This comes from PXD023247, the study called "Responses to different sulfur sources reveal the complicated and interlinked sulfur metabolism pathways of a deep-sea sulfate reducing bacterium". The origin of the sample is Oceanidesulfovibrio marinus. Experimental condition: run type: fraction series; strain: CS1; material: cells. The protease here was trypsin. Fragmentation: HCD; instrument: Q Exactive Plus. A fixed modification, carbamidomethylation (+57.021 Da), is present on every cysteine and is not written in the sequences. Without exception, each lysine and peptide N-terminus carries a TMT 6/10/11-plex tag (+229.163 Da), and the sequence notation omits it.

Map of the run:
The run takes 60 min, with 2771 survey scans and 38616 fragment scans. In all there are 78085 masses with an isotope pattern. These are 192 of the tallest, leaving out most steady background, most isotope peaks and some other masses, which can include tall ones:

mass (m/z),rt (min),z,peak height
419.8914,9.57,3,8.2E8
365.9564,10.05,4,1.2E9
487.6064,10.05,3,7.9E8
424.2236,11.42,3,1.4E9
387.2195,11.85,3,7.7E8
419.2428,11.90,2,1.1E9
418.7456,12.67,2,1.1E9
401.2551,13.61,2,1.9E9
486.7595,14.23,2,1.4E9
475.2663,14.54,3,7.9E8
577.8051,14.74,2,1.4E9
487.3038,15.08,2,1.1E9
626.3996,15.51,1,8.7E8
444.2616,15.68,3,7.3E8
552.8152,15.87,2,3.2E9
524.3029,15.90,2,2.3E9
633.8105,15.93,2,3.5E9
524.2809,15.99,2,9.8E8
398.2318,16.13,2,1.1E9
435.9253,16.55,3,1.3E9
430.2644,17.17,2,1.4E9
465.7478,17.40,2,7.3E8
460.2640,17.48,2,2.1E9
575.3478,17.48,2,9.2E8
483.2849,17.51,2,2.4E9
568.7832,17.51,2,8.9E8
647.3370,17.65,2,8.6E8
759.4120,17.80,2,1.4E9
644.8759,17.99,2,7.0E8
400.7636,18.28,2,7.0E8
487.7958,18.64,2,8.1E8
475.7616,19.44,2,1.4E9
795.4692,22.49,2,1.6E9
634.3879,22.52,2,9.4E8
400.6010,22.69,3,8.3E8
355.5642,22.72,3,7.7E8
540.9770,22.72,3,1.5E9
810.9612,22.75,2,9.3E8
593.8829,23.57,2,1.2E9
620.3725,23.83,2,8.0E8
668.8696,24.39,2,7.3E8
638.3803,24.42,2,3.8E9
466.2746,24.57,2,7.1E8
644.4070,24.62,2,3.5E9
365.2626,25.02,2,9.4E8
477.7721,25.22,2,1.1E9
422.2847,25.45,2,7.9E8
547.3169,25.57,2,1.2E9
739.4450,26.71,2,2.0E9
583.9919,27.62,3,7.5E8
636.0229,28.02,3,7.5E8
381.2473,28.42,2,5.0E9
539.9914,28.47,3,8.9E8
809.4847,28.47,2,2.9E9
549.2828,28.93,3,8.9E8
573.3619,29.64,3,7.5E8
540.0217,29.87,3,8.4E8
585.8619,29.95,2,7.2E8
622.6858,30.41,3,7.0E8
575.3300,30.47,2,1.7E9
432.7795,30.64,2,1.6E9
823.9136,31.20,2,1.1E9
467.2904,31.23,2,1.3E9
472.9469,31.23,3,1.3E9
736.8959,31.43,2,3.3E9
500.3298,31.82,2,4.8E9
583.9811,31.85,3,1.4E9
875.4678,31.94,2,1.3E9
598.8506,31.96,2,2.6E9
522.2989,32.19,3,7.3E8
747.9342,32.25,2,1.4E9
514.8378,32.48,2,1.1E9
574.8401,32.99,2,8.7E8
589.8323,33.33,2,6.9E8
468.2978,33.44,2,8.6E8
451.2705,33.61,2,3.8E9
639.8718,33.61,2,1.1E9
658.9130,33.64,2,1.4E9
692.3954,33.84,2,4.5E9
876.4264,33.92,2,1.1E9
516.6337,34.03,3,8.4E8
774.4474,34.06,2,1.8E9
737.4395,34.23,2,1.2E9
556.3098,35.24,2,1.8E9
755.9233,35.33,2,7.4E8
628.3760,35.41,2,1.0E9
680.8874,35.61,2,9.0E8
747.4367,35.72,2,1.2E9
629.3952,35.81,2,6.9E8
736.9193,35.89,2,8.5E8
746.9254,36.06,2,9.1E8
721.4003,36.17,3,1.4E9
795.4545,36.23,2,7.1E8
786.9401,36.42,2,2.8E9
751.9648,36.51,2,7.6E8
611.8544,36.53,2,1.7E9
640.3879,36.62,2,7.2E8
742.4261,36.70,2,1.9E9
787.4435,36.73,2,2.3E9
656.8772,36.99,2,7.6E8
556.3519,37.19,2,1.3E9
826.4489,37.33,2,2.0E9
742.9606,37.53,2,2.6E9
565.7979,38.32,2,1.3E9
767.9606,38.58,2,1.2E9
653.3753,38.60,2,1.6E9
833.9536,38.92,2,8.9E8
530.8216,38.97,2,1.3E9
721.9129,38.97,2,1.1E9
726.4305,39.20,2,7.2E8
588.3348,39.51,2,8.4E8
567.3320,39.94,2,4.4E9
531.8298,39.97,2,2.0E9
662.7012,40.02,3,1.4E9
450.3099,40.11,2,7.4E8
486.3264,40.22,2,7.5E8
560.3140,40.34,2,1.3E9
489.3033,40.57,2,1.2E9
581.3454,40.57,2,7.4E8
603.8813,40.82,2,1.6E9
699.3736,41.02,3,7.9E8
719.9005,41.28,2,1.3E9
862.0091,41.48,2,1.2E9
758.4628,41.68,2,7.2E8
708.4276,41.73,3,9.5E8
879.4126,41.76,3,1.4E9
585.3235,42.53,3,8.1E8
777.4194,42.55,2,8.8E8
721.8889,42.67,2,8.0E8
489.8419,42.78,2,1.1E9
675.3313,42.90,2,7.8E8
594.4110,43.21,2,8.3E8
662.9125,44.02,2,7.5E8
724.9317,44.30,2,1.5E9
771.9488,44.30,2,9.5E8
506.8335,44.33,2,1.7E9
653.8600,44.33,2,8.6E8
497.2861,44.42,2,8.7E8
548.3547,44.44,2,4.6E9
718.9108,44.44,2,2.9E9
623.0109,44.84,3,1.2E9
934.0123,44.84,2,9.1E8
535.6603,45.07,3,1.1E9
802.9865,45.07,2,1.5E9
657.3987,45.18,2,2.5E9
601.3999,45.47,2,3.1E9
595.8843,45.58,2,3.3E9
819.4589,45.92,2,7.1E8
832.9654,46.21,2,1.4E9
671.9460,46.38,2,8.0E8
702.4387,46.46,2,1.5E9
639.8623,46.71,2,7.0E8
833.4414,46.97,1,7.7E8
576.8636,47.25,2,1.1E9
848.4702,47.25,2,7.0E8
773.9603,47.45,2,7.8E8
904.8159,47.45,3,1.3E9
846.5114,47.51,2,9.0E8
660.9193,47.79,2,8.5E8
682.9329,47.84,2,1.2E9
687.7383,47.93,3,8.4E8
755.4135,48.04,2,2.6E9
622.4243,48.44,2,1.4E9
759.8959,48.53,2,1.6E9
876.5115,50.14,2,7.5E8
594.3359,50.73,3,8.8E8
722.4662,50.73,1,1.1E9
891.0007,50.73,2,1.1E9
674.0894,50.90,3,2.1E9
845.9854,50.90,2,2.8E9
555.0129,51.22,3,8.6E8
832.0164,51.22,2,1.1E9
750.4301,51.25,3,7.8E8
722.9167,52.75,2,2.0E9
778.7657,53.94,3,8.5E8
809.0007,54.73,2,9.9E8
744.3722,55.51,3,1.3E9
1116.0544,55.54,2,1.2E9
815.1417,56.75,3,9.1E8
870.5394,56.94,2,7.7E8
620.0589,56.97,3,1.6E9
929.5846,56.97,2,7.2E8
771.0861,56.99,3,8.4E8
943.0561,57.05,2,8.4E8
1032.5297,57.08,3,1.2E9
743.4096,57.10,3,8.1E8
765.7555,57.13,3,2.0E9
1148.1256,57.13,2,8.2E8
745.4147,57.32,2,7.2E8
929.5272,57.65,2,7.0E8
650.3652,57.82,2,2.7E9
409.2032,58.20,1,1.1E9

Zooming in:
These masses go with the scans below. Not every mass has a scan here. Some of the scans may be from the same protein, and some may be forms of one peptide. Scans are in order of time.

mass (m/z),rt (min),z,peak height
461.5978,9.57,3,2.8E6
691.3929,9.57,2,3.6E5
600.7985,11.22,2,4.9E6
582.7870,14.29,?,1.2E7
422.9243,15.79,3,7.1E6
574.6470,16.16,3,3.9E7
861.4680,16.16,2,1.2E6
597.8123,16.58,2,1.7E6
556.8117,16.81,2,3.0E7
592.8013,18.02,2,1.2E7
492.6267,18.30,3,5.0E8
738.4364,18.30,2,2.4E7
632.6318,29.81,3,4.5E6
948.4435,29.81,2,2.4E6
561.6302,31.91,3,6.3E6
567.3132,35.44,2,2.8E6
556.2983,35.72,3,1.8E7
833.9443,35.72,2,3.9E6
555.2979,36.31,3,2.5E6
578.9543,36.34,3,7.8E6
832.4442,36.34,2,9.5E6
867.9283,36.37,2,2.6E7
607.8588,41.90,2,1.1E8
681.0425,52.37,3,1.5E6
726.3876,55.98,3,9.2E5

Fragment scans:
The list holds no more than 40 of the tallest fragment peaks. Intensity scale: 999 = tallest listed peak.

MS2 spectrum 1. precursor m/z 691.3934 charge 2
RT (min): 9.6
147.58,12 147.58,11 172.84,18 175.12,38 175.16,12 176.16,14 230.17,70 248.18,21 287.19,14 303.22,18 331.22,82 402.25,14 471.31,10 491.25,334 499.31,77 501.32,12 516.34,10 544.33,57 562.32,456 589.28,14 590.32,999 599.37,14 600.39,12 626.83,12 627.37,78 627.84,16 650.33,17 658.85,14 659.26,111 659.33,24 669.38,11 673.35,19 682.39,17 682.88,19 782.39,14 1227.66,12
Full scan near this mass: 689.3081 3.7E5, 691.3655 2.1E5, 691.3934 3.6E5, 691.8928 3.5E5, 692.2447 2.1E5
Candidate sequences: {"TAVVHTSNPAR": 0.75}
Fragment ions: 175.12 (y1), 230.17 (cleaved tag), 303.22 (a1), 331.22 (b1), 402.25 (b2), 501.32 (b3), 600.39 (b4), 682.39 (parent-H2O 2+), 682.88 (parent-NH3 2+), 782.39 (y7)

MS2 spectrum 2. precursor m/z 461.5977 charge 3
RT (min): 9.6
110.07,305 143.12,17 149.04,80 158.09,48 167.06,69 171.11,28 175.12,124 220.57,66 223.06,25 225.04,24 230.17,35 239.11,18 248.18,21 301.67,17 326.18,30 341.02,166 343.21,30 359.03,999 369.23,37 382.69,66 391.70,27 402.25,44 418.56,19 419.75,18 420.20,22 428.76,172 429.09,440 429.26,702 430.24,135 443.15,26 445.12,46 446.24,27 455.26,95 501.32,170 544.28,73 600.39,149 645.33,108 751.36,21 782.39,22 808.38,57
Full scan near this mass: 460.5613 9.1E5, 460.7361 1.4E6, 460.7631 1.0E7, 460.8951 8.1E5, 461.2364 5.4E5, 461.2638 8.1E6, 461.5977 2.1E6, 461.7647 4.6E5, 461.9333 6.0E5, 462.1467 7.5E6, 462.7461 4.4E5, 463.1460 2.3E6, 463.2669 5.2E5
Candidate sequences: {"TAVVHTSNPAR at M+1": 0.99}
Fragment ions: 110.07 (Imm-H), 158.09 (y1-NH3), 175.12 (y1), 230.17 (cleaved tag), 326.18 (y3-NH3), 343.21 (y3), 369.23 (b5 2+), 382.69 (y7-H2O 2+), 391.70 (y7 2+), 402.25 (b2), 419.75 (b6 2+), 455.26 (parent-H2O 3+), 501.32 (b3), 544.28 (y5), 600.39 (b4), 645.33 (y6), 782.39 (y7)

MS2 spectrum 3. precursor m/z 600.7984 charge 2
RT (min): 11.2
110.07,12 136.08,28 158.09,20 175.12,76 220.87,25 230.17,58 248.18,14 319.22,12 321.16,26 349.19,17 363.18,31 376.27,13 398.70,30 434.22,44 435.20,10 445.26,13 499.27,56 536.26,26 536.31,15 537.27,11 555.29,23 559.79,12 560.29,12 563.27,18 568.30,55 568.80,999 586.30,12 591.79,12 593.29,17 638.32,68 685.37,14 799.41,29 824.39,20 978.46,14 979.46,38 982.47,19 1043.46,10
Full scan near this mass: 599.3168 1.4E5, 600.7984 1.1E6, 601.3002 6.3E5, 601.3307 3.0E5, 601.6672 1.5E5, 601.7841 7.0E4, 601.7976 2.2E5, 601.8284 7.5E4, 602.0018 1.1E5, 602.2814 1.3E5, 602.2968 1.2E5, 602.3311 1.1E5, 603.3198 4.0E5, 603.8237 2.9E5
Candidate sequences: {"M(+15.99)ADSVNYR": 0.90}
Fragment ions: 136.08 (Imm-Y), 158.09 (y1-NH3), 175.12 (y1), 230.17 (cleaved tag), 321.16 (y2-NH3), 435.20 (y3-NH3), 499.27 (b3-CH4SO), 563.27 (b3), 568.80 (parent-CH4SO 2+), 586.30 (b4-CH4SO), 591.79 (parent-H2O 2+), 638.32 (y5), 685.37 (b5-CH4SO), 799.41 (b6-CH4SO), 824.39 (y7)

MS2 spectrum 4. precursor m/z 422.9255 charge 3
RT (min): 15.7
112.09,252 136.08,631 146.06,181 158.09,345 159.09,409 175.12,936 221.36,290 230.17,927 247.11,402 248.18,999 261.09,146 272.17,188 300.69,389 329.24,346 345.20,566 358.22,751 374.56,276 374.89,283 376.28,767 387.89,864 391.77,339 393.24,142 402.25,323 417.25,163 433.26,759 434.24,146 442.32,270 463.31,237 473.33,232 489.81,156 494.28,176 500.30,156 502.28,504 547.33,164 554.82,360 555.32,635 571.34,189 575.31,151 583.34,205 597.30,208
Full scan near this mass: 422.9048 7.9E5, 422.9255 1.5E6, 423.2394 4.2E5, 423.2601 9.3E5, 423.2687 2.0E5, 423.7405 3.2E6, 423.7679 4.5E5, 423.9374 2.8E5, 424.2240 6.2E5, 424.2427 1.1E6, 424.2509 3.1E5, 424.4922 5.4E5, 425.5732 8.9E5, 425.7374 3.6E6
Candidate sequences: unassigned

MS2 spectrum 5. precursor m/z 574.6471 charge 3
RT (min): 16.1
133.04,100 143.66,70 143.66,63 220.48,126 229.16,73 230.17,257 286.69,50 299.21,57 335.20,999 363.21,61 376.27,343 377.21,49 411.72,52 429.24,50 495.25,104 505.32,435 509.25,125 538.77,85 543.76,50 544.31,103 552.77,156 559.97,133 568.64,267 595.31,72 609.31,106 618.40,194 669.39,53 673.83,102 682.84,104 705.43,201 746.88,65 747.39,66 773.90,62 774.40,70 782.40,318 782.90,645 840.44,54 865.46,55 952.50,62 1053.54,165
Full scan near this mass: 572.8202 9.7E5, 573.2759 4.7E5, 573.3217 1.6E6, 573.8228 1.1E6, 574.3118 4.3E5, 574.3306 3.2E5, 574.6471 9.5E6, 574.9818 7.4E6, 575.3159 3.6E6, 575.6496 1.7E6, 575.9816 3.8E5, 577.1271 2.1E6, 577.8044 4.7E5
Candidate sequences: {"ARPDTSCSLEK": 0.99}
Fragment ions: 133.04 (Imm-C(cam)), 229.16 (b2 2+), 230.17 (cleaved tag), 335.20 (b4 2+), 376.27 (y1), 377.21 (b5-NH3 2+), 429.24 (b6 2+), 505.32 (y2), 509.25 (b7 2+), 543.76 (b8-H2O 2+), 552.77 (b8 2+), 568.64 (parent-H2O 3+), 609.31 (b9 2+), 618.40 (y3), 669.39 (b4), 673.83 (b10 2+), 705.43 (y4), 840.44 (b6-NH3), 865.46 (y5), 952.50 (y6), 1053.54 (y7)

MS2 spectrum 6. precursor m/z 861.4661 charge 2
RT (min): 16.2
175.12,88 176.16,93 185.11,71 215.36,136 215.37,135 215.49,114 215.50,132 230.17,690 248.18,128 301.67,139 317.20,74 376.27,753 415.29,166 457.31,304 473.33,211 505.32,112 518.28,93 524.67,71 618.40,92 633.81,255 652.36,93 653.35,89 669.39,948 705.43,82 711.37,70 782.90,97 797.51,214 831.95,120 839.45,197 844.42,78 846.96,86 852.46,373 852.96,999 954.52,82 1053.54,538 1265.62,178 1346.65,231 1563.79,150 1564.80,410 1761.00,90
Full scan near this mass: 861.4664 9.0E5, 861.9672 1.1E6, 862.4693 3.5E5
Same neutral mass as scan 5, at another charge and at about the same time. The peaks in common include scan 5's b4, y1, y2, y3, y4 and y7.
Candidate sequences: {"ARPDTSCSLEK": 0.99}
Fragment ions: 230.17 (cleaved tag), 376.27 (y1), 457.31 (b2), 505.32 (y2), 518.28 (y7-H2O 2+), 618.40 (y3), 652.36 (b4-NH3), 669.39 (b4), 705.43 (y4), 711.37 (y10 2+), 839.45 (b6-H2O), 852.46 (parent-H2O 2+), 852.96 (parent-NH3 2+), 1053.54 (y7), 1265.62 (y9), 1346.65 (b10)

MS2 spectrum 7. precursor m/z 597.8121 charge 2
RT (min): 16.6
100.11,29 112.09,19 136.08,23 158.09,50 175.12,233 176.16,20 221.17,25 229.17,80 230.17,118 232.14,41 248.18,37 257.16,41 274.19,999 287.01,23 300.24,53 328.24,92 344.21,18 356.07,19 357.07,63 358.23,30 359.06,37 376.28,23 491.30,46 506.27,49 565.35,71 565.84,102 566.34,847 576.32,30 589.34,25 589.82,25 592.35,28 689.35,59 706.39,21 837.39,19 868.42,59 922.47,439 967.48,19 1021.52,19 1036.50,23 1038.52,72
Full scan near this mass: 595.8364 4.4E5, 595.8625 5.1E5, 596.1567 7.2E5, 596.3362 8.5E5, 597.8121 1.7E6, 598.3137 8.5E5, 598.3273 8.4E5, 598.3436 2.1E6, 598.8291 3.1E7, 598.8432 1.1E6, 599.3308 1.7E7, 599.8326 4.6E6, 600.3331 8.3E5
Candidate sequences: {"QAMEPYAR": 0.90}
Fragment ions: 112.09 (Imm-R-NH3), 136.08 (Imm-Y), 158.09 (y1-NH3), 175.12 (y1), 230.17 (cleaved tag), 358.23 (b1), 506.27 (y4), 689.35 (b4), 837.39 (y7)

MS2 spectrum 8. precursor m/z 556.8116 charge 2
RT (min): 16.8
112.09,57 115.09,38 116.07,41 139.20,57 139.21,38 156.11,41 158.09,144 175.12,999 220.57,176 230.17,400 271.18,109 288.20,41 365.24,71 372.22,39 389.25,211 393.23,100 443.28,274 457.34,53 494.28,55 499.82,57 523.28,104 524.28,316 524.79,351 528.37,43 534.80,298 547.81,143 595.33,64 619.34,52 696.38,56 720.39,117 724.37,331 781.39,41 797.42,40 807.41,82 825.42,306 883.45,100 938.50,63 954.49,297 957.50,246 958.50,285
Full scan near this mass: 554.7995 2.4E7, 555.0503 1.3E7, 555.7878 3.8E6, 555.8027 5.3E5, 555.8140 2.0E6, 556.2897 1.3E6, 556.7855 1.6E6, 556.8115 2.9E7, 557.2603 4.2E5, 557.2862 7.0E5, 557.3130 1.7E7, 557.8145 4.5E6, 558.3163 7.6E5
Candidate sequences: {"YTTETIR": 0.99}
Fragment ions: 112.09 (Imm-R-NH3), 158.09 (y1-NH3), 175.12 (y1), 230.17 (cleaved tag), 271.18 (y2-NH3), 288.20 (y2), 365.24 (a1), 372.22 (y3-NH3), 389.25 (y3), 393.23 (b1), 494.28 (b2), 547.81 (parent-H2O 2+), 595.33 (b3), 619.34 (y5), 696.38 (a4), 720.39 (y6), 724.37 (b4), 797.42 (a5), 807.41 (b5-H2O), 825.42 (b5), 938.50 (b6)

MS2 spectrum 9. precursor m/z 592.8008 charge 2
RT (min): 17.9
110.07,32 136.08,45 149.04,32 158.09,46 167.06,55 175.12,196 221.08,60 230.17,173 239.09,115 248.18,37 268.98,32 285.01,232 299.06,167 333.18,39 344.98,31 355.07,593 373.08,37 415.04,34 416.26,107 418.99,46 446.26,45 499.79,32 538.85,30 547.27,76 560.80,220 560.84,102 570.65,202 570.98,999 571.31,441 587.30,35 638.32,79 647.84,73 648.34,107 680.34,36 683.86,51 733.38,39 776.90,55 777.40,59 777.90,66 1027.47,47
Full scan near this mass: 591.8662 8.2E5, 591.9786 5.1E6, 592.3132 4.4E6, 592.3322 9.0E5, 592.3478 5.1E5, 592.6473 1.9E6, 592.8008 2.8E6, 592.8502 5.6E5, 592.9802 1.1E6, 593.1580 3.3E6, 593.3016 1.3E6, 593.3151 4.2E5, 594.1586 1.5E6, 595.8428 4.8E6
Against scan 3, this peptide measures about 16.00 Da lighter. Recurring here: that scan's y1 and y5. Moved by the same mass: scan 3's b3 to 547.27.
Candidate sequences: {"MADSVNYR": 0.90}
Fragment ions: 136.08 (Imm-Y), 158.09 (y1-NH3), 175.12 (y1), 230.17 (cleaved tag), 547.27 (b3), 638.32 (y5), 733.38 (b5)

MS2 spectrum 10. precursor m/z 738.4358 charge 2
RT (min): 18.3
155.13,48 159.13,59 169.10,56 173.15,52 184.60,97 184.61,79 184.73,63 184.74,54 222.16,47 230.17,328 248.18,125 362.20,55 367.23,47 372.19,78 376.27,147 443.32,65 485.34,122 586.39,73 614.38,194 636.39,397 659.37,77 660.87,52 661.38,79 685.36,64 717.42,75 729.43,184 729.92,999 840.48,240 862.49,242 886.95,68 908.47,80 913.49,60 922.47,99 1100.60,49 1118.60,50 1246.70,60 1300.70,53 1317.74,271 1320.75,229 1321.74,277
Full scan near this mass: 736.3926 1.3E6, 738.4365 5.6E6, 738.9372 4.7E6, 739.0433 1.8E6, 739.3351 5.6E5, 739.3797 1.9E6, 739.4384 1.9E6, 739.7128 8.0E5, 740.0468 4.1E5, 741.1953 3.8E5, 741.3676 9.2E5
Candidate sequences: {"VREPEPYK": 0.90}
Fragment ions: 230.17 (cleaved tag), 376.27 (y1), 485.34 (b2), 586.39 (a3), 614.38 (b3), 636.39 (y3), 729.43 (parent-H2O 2+), 729.92 (parent-NH3 2+), 840.48 (b5), 862.49 (y5), 1100.60 (b7)

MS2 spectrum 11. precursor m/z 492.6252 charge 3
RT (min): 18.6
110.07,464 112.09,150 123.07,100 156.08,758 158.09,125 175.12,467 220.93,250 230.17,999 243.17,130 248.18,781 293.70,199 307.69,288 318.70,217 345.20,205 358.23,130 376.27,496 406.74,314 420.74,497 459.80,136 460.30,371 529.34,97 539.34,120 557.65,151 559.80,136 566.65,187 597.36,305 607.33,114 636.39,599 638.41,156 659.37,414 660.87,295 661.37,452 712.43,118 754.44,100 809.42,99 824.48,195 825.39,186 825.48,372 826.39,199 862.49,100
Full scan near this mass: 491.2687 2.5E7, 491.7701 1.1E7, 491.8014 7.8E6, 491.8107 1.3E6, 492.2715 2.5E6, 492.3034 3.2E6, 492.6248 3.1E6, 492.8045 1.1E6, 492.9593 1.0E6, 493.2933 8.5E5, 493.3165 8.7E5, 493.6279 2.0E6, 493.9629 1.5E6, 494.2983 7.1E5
The same neutral mass as scan 10, at another charge and at about the same time. Shared peaks include that scan's y1, y3 and y5.
Candidate sequences: {"VREPEPYK": 0.98}
Fragment ions: 112.09 (Imm-R-NH3), 230.17 (cleaved tag), 243.17 (b2 2+), 307.69 (b3 2+), 318.70 (y3 2+), 376.27 (y1), 420.74 (b5 2+), 539.34 (y2), 597.36 (b3-NH3), 636.39 (y3), 862.49 (y5)

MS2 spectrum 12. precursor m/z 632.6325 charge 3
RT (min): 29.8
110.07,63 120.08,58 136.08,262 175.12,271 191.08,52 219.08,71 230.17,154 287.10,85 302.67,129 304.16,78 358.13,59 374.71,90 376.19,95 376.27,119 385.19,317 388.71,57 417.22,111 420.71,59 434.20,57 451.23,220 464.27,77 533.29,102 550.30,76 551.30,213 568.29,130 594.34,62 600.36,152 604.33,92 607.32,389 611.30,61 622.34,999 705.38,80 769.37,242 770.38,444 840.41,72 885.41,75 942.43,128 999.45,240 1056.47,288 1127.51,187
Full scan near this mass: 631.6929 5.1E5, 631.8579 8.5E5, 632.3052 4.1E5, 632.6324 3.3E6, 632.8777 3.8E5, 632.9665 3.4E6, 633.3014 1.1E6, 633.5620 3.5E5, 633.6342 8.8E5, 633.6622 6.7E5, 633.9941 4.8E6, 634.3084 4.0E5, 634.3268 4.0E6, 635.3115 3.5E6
Candidate sequences: {"YASAM(+15.99)AGGGDYGVFER": 0.99}
Fragment ions: 120.08 (Imm-F), 136.08 (Imm-Y), 175.12 (y1), 191.08 (int(AM(+15.99)-CO)), 219.08 (int(AM(+15.99))), 230.17 (cleaved tag), 287.10 (int(GGGD)), 304.16 (y2), 376.19 (int(VFE)), 434.20 (y3-NH3), 451.23 (y3), 464.27 (b2), 533.29 (b3-H2O), 550.30 (y4), 551.30 (b3), 594.34 (a4), 604.33 (b4-H2O), 607.32 (y5), 611.30 (parent-CH4SO 3+), 622.34 (b4), 705.38 (b5-CH4SO), 769.37 (b5), 770.38 (y6), 840.41 (b6), 885.41 (y7), 942.43 (y8), 999.45 (y9), 1056.47 (y10), 1127.51 (y11)

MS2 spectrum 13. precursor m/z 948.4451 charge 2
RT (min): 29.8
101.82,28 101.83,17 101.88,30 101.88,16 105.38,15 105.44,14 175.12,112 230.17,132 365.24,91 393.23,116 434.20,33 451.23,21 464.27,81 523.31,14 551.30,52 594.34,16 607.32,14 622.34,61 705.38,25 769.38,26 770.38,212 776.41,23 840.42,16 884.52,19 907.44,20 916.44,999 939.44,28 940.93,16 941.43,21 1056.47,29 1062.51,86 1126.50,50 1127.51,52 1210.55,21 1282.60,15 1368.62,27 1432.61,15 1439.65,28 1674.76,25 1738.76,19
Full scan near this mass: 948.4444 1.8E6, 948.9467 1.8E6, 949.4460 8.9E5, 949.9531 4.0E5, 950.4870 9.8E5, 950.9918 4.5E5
The same neutral mass as scan 12, at another charge and at about the same time. Recurring here: scan 12's b5, b6, y1, y3, y5, y6, y10 and y11.
Candidate sequences: {"YASAM(+15.99)AGGGDYGVFER": 0.99}
Fragment ions: 175.12 (y1), 230.17 (cleaved tag), 365.24 (a1), 393.23 (b1), 434.20 (y3-NH3), 451.23 (y3), 464.27 (b2), 523.31 (a3), 551.30 (b3), 594.34 (a4), 607.32 (y5), 622.34 (b4), 705.38 (b5-CH4SO), 769.38 (b5), 770.38 (y6), 776.41 (b6-CH4SO), 840.42 (b6), 916.44 (parent-CH4SO 2+), 939.44 (parent-H2O 2+), 1056.47 (y10), 1062.51 (b10-CH4SO), 1126.50 (b10), 1127.51 (y11), 1210.55 (y12-CH4SO), 1282.60 (b12-CH4SO), 1368.62 (y14-CH4SO), 1432.61 (y14), 1439.65 (y15-CH4SO)

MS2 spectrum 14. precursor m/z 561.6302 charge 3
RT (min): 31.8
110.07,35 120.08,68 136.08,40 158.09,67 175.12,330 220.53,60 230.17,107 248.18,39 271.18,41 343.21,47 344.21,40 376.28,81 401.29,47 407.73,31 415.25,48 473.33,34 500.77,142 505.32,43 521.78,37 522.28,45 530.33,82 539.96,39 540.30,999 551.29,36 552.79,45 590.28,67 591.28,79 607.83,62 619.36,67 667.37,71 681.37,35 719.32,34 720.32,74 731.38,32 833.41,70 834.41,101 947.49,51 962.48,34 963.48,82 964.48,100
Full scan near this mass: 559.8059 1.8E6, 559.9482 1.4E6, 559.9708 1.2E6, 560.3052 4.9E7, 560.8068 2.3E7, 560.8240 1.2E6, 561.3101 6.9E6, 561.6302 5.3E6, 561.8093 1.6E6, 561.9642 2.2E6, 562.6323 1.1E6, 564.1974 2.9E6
Candidate sequences: {"ALRDEADTLFM(+15.99)R": 0.99}
Fragment ions: 120.08 (Imm-F), 158.09 (y1-NH3), 175.12 (y1), 230.17 (cleaved tag), 343.21 (b4 2+), 407.73 (b5 2+), 500.77 (b7 2+), 540.30 (parent-CH4SO 3+), 551.29 (b8 2+), 607.83 (b9 2+), 619.36 (y5-CH4SO), 681.37 (b10 2+)

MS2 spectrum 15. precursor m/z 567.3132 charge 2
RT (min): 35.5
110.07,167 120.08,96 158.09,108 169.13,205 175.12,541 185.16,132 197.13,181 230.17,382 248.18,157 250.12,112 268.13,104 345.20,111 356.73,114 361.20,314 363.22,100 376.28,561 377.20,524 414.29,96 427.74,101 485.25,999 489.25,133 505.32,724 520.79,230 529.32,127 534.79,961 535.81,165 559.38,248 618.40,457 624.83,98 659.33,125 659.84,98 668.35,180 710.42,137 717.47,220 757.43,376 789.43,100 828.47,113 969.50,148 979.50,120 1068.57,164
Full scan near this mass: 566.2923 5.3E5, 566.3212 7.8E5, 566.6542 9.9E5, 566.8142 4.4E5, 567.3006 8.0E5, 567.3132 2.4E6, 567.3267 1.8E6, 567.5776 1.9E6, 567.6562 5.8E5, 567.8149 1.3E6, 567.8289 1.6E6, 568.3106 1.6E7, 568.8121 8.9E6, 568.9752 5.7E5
Candidate sequences: {"DALLDAMR": 0.99}
Fragment ions: 158.09 (y1-NH3), 175.12 (y1), 230.17 (cleaved tag), 345.20 (b1), 377.20 (y3), 529.32 (b3), 757.43 (b5), 789.43 (y7), 828.47 (b6)

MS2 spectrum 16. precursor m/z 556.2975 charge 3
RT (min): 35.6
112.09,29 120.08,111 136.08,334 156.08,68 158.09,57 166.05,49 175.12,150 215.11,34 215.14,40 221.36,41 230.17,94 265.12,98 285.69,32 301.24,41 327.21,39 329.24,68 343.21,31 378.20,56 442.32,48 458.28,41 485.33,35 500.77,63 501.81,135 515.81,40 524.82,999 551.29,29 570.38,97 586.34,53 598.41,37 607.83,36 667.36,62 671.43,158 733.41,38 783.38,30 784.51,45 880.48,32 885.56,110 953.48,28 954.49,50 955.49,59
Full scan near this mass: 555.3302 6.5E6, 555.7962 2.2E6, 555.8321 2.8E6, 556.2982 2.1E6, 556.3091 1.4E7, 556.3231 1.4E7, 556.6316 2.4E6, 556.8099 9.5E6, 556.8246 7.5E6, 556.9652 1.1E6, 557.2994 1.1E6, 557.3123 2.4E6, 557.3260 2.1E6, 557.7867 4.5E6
Compared with scan 14, this peptide measures about 16.00 Da lighter. Shared peaks include scan 14's b4 2+, b7 2+, b8 2+, b9 2+ and y1.
Candidate sequences: {"ALRDEADTLFMR": 0.99}
Fragment ions: 112.09 (Imm-R-NH3), 120.08 (Imm-F), 158.09 (y1-NH3), 175.12 (y1), 230.17 (cleaved tag), 343.21 (b4 2+), 500.77 (b7 2+), 551.29 (b8 2+), 607.83 (b9 2+), 667.36 (y5)
Further peaks fit a co-eluting peptide: VQEFFGR, 2+, precursor 556.31. Ions: 586.34 (b3), 733.41 (b4), 783.38 (y6), 880.48 (b5)

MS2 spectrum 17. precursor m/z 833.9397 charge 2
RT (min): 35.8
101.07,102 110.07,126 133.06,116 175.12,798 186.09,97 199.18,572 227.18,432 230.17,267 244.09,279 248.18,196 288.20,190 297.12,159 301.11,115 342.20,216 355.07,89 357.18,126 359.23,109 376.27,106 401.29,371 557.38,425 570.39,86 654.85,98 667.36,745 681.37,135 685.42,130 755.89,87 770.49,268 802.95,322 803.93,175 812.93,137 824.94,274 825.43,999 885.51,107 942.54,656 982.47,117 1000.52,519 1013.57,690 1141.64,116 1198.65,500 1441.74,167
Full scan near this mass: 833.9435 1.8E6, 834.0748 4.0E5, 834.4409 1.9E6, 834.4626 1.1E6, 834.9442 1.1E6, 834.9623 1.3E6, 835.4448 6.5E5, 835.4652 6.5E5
Candidate sequences: {"ALRDEADTLFMR": 0.90}
Fragment ions: 175.12 (y1), 230.17 (cleaved tag), 570.39 (b3), 667.36 (y5), 681.37 (b10 2+), 685.42 (b4), 824.94 (parent-H2O 2+), 825.43 (parent-NH3 2+), 982.47 (y8), 1000.52 (b7)

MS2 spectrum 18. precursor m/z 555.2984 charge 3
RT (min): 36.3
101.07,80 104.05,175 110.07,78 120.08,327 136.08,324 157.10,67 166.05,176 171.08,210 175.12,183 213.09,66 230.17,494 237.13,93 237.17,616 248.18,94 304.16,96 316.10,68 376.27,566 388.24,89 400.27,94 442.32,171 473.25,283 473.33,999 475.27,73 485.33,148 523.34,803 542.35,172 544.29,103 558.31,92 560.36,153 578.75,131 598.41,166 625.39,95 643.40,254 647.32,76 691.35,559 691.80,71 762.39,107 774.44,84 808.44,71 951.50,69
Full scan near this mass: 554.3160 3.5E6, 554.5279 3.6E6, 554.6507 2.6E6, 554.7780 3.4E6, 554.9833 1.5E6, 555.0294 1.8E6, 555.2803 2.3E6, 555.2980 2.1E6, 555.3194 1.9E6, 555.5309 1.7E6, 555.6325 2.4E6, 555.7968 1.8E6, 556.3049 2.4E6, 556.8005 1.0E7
Candidate sequences: {"ALQTMQAFAPSGGR": 0.99}
Fragment ions: 101.07 (Imm-Q), 104.05 (Imm-M), 120.08 (Imm-F), 175.12 (y1), 230.17 (cleaved tag), 237.13 (y5 2+), 473.25 (y5), 542.35 (b3), 544.29 (y6), 625.39 (b4-H2O), 643.40 (b4), 691.35 (y7), 762.39 (y8), 774.44 (b5)

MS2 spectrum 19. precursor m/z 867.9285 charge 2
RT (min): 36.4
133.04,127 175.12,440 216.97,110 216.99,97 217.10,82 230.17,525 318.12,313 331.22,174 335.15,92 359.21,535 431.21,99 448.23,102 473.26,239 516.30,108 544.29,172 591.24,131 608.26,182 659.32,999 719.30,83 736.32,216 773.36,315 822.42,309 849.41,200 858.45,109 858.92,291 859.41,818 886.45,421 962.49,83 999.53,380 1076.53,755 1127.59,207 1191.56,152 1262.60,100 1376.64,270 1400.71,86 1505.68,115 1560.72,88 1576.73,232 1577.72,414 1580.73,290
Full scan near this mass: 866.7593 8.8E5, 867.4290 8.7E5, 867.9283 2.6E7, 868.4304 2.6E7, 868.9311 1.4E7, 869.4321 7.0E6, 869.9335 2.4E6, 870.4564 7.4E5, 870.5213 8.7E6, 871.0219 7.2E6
Candidate sequences: {"ENADNIIQCLCR": 0.99}
Fragment ions: 133.04 (Imm-C(cam)), 175.12 (y1), 230.17 (cleaved tag), 318.12 (y2-NH3), 331.22 (a1), 335.15 (y2), 359.21 (b1), 431.21 (y3-NH3), 448.23 (y3), 473.26 (b2), 516.30 (a3), 544.29 (b3), 591.24 (y4-NH3), 608.26 (y4), 659.32 (b4), 719.30 (y5-NH3), 736.32 (y5), 773.36 (b5), 849.41 (y6), 858.45 (a6), 858.92 (parent-H2O 2+), 859.41 (parent-NH3 2+), 886.45 (b6), 962.49 (y7), 999.53 (b7), 1076.53 (y8), 1127.59 (b8), 1191.56 (y9), 1262.60 (y10), 1376.64 (y11), 1400.71 (b10)

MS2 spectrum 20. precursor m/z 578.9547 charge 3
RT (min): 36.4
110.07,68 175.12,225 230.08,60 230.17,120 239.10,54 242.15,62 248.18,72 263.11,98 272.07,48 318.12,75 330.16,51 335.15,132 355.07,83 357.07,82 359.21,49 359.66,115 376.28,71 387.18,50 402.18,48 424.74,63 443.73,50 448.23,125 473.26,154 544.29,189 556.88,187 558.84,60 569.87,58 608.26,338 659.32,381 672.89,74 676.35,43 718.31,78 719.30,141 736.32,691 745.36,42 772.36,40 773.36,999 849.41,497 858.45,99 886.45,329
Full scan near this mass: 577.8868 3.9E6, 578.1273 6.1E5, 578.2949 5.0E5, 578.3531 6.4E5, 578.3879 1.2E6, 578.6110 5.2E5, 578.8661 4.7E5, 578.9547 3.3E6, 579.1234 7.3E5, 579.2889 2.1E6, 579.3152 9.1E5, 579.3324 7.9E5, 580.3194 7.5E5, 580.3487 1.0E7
The same neutral mass as scan 19, in a different charge state and at about the same time. Recurring here: that scan's b5, b6, y1, y2, y3, y4, y5 and y6.
Candidate sequences: {"ENADNIIQCLCR": 0.99}
Fragment ions: 175.12 (y1), 230.08 (int(DN)), 230.17 (cleaved tag), 242.15 (int(IQ)), 318.12 (y2-NH3), 335.15 (y2), 359.21 (b1), 402.18 (int(IQC)), 448.23 (y3), 473.26 (b2), 544.29 (b3), 608.26 (y4), 659.32 (b4), 719.30 (y5-NH3), 736.32 (y5), 745.36 (a5), 773.36 (b5), 849.41 (y6), 858.45 (a6), 886.45 (b6)

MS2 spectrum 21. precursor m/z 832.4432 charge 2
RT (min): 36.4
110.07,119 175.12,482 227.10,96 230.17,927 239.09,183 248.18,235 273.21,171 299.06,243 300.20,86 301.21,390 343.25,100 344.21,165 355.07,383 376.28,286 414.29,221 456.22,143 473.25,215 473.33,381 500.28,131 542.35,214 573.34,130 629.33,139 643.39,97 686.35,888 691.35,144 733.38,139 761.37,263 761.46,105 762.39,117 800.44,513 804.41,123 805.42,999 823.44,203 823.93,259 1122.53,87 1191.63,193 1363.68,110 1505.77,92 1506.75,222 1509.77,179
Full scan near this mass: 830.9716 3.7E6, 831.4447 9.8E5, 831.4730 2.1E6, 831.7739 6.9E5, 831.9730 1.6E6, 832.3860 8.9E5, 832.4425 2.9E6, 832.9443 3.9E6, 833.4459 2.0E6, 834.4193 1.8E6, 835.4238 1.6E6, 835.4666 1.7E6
The same neutral mass as scan 18, at another charge and at about the same time. Shared peaks include scan 18's b3, b4, y1, y5, y7 and y8.
Candidate sequences: {"ALQTMQAFAPSGGR": 0.99}
Fragment ions: 175.12 (y1), 230.17 (cleaved tag), 273.21 (a1), 301.21 (b1), 414.29 (b2), 456.22 (y5-NH3), 473.25 (y5), 542.35 (b3), 643.39 (b4), 691.35 (y7), 762.39 (y8), 823.44 (parent-H2O 2+), 823.93 (parent-NH3 2+), 1122.53 (y11), 1191.63 (b9), 1363.68 (y13)

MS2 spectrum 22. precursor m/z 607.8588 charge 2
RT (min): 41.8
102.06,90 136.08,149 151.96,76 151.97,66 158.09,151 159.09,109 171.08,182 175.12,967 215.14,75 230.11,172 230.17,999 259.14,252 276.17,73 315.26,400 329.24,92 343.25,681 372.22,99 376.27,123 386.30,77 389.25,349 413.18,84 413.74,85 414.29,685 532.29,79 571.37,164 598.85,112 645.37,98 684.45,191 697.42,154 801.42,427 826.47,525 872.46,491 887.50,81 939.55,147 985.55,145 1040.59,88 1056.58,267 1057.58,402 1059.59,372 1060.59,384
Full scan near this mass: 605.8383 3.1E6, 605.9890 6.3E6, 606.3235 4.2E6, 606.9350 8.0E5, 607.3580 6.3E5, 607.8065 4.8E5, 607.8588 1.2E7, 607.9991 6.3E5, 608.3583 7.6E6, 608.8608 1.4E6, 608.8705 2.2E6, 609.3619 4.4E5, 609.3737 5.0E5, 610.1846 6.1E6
Candidate sequences: {"IAPWELTR": 0.99}
Fragment ions: 102.06 (Imm-E), 158.09 (y1-NH3), 159.09 (Imm-W), 175.12 (y1), 215.14 (int(LT)), 230.17 (cleaved tag), 259.14 (y2-NH3), 276.17 (y2), 315.26 (a1), 343.25 (b1), 372.22 (y3-NH3), 386.30 (a2), 389.25 (y3), 413.18 (int(PWE)), 414.29 (b2), 598.85 (parent-H2O 2+), 697.42 (b4), 801.42 (y6), 826.47 (b5), 872.46 (y7), 939.55 (b6), 1040.59 (b7)

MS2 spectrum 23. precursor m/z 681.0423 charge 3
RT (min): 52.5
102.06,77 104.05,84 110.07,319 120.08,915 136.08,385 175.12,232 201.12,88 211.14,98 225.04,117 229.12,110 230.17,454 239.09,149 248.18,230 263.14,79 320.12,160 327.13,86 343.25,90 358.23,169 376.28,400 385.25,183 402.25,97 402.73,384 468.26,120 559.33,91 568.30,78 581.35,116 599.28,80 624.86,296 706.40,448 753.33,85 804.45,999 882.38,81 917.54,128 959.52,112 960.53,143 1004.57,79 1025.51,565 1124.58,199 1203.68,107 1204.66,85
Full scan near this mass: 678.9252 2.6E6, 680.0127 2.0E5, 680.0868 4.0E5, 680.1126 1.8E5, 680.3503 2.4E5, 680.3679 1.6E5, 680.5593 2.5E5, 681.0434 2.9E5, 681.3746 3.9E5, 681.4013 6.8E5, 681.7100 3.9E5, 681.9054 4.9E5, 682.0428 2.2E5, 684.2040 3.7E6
Candidate sequences: {"LDTFFGDVLPANHPLR": 0.99}
Fragment ions: 110.07 (Imm-H), 120.08 (Imm-F), 175.12 (y1), 211.14 (int(LP)), 230.17 (cleaved tag), 320.12 (int(FGD)), 343.25 (b1), 385.25 (y3), 402.73 (y7 2+), 559.33 (b3), 706.40 (b4), 804.45 (y7), 1025.51 (b7), 1124.58 (b8)

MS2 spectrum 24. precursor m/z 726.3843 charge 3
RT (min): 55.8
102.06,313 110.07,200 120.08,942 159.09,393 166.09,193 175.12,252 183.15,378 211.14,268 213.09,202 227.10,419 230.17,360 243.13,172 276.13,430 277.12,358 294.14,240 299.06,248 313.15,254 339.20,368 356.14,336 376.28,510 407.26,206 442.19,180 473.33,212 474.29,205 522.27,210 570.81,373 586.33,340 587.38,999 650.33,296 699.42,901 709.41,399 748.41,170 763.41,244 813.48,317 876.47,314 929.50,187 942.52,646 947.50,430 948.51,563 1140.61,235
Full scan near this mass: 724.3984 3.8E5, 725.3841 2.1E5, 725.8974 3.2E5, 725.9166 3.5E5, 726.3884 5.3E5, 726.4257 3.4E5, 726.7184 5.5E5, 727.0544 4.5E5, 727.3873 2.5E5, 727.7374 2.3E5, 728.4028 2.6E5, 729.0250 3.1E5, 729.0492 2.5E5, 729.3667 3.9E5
Candidate sequences: {"MLLPEELETEIQTM(+15.99)VR": 0.99}
Fragment ions: 102.06 (Imm-E), 175.12 (y1), 230.17 (cleaved tag), 356.14 (int(PEE)), 474.29 (b2), 522.27 (y4), 586.33 (y5-CH4SO), 587.38 (b3), 650.33 (y5), 763.41 (y6), 929.50 (y8-CH4SO), 942.52 (b6)

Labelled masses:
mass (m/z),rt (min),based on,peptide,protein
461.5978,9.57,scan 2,TAVVHTSNPAR at M+1,casA
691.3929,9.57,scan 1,TAVVHTSNPAR (uncertain),"casA, if the peptide is right"
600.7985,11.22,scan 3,M(+15.99)ADSVNYR,ATP-binding protein (A0A6P1ZLJ9)
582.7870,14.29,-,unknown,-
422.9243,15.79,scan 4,unknown,-
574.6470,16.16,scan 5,ARPDTSCSLEK,ATP-binding protein (A0A6P1ZLJ9)
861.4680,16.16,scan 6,ARPDTSCSLEK,ATP-binding protein (A0A6P1ZLJ9)
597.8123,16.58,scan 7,QAMEPYAR,casA
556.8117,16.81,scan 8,YTTETIR,rplF
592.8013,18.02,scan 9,MADSVNYR,ATP-binding protein (A0A6P1ZLJ9)
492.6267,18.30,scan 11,VREPEPYK,rplF
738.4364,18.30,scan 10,VREPEPYK,rplF
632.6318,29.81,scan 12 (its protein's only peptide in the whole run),YASAM(+15.99)AGGGDYGVFER,Hydroxylamine oxidase (A0A6P1ZEX4) (rests on one peptide)
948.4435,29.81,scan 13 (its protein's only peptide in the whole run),YASAM(+15.99)AGGGDYGVFER,Hydroxylamine oxidase (A0A6P1ZEX4) (rests on one peptide)
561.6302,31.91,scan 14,ALRDEADTLFM(+15.99)R,casA
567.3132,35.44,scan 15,DALLDAMR,Uncharacterized protein (A0A6P1ZEP1)
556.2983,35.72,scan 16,ALRDEADTLFMR,casA
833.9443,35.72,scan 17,ALRDEADTLFMR,casA
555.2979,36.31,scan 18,ALQTMQAFAPSGGR,casA
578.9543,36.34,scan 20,ENADNIIQCLCR,nuoE
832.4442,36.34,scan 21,ALQTMQAFAPSGGR,casA
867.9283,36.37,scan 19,ENADNIIQCLCR,nuoE
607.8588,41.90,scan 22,IAPWELTR,casA
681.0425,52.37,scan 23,LDTFFGDVLPANHPLR,Uncharacterized protein (A0A6P1ZEP1)
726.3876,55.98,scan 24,MLLPEELETEIQTM(+15.99)VR,nuoE

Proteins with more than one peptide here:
- Scans 2, 7, 14, 16, 17, 18, 21 and 22: 5 peptides of Type I-E CRISPR-associated protein Cse1/CasA (casA, A0ABX6NCD6). These scans cover residues 23-30, 84-91, 152-165, 409-419 and 470-481 of its 525 residues. Scan 1 may belong here too.
- Scans 3, 5, 6 and 9: 2 peptides of ATP-binding protein (DQK91_04910, A0A6P1ZLJ9). These scans cover residues 125-135 and 149-156 of its 173 residues.
- Scans 8, 10 and 11: 2 peptides of Large ribosomal subunit protein uL6 (rplF, A0A6P1ZCN2). These scans cover residues 150-157 and 163-169 of its 178 residues.
- Scans 15 and 23: 2 peptides of Uncharacterized protein (DQK91_14295, A0A6P1ZEP1). These scans cover residues 349-364 and 699-706 of its 725 residues.
- Scans 19, 20 and 24: 2 peptides of NADH-quinone oxidoreductase subunit NuoE (nuoE, A0A6P1ZG15). These scans cover residues 1-16 and 156-167 of its 167 residues.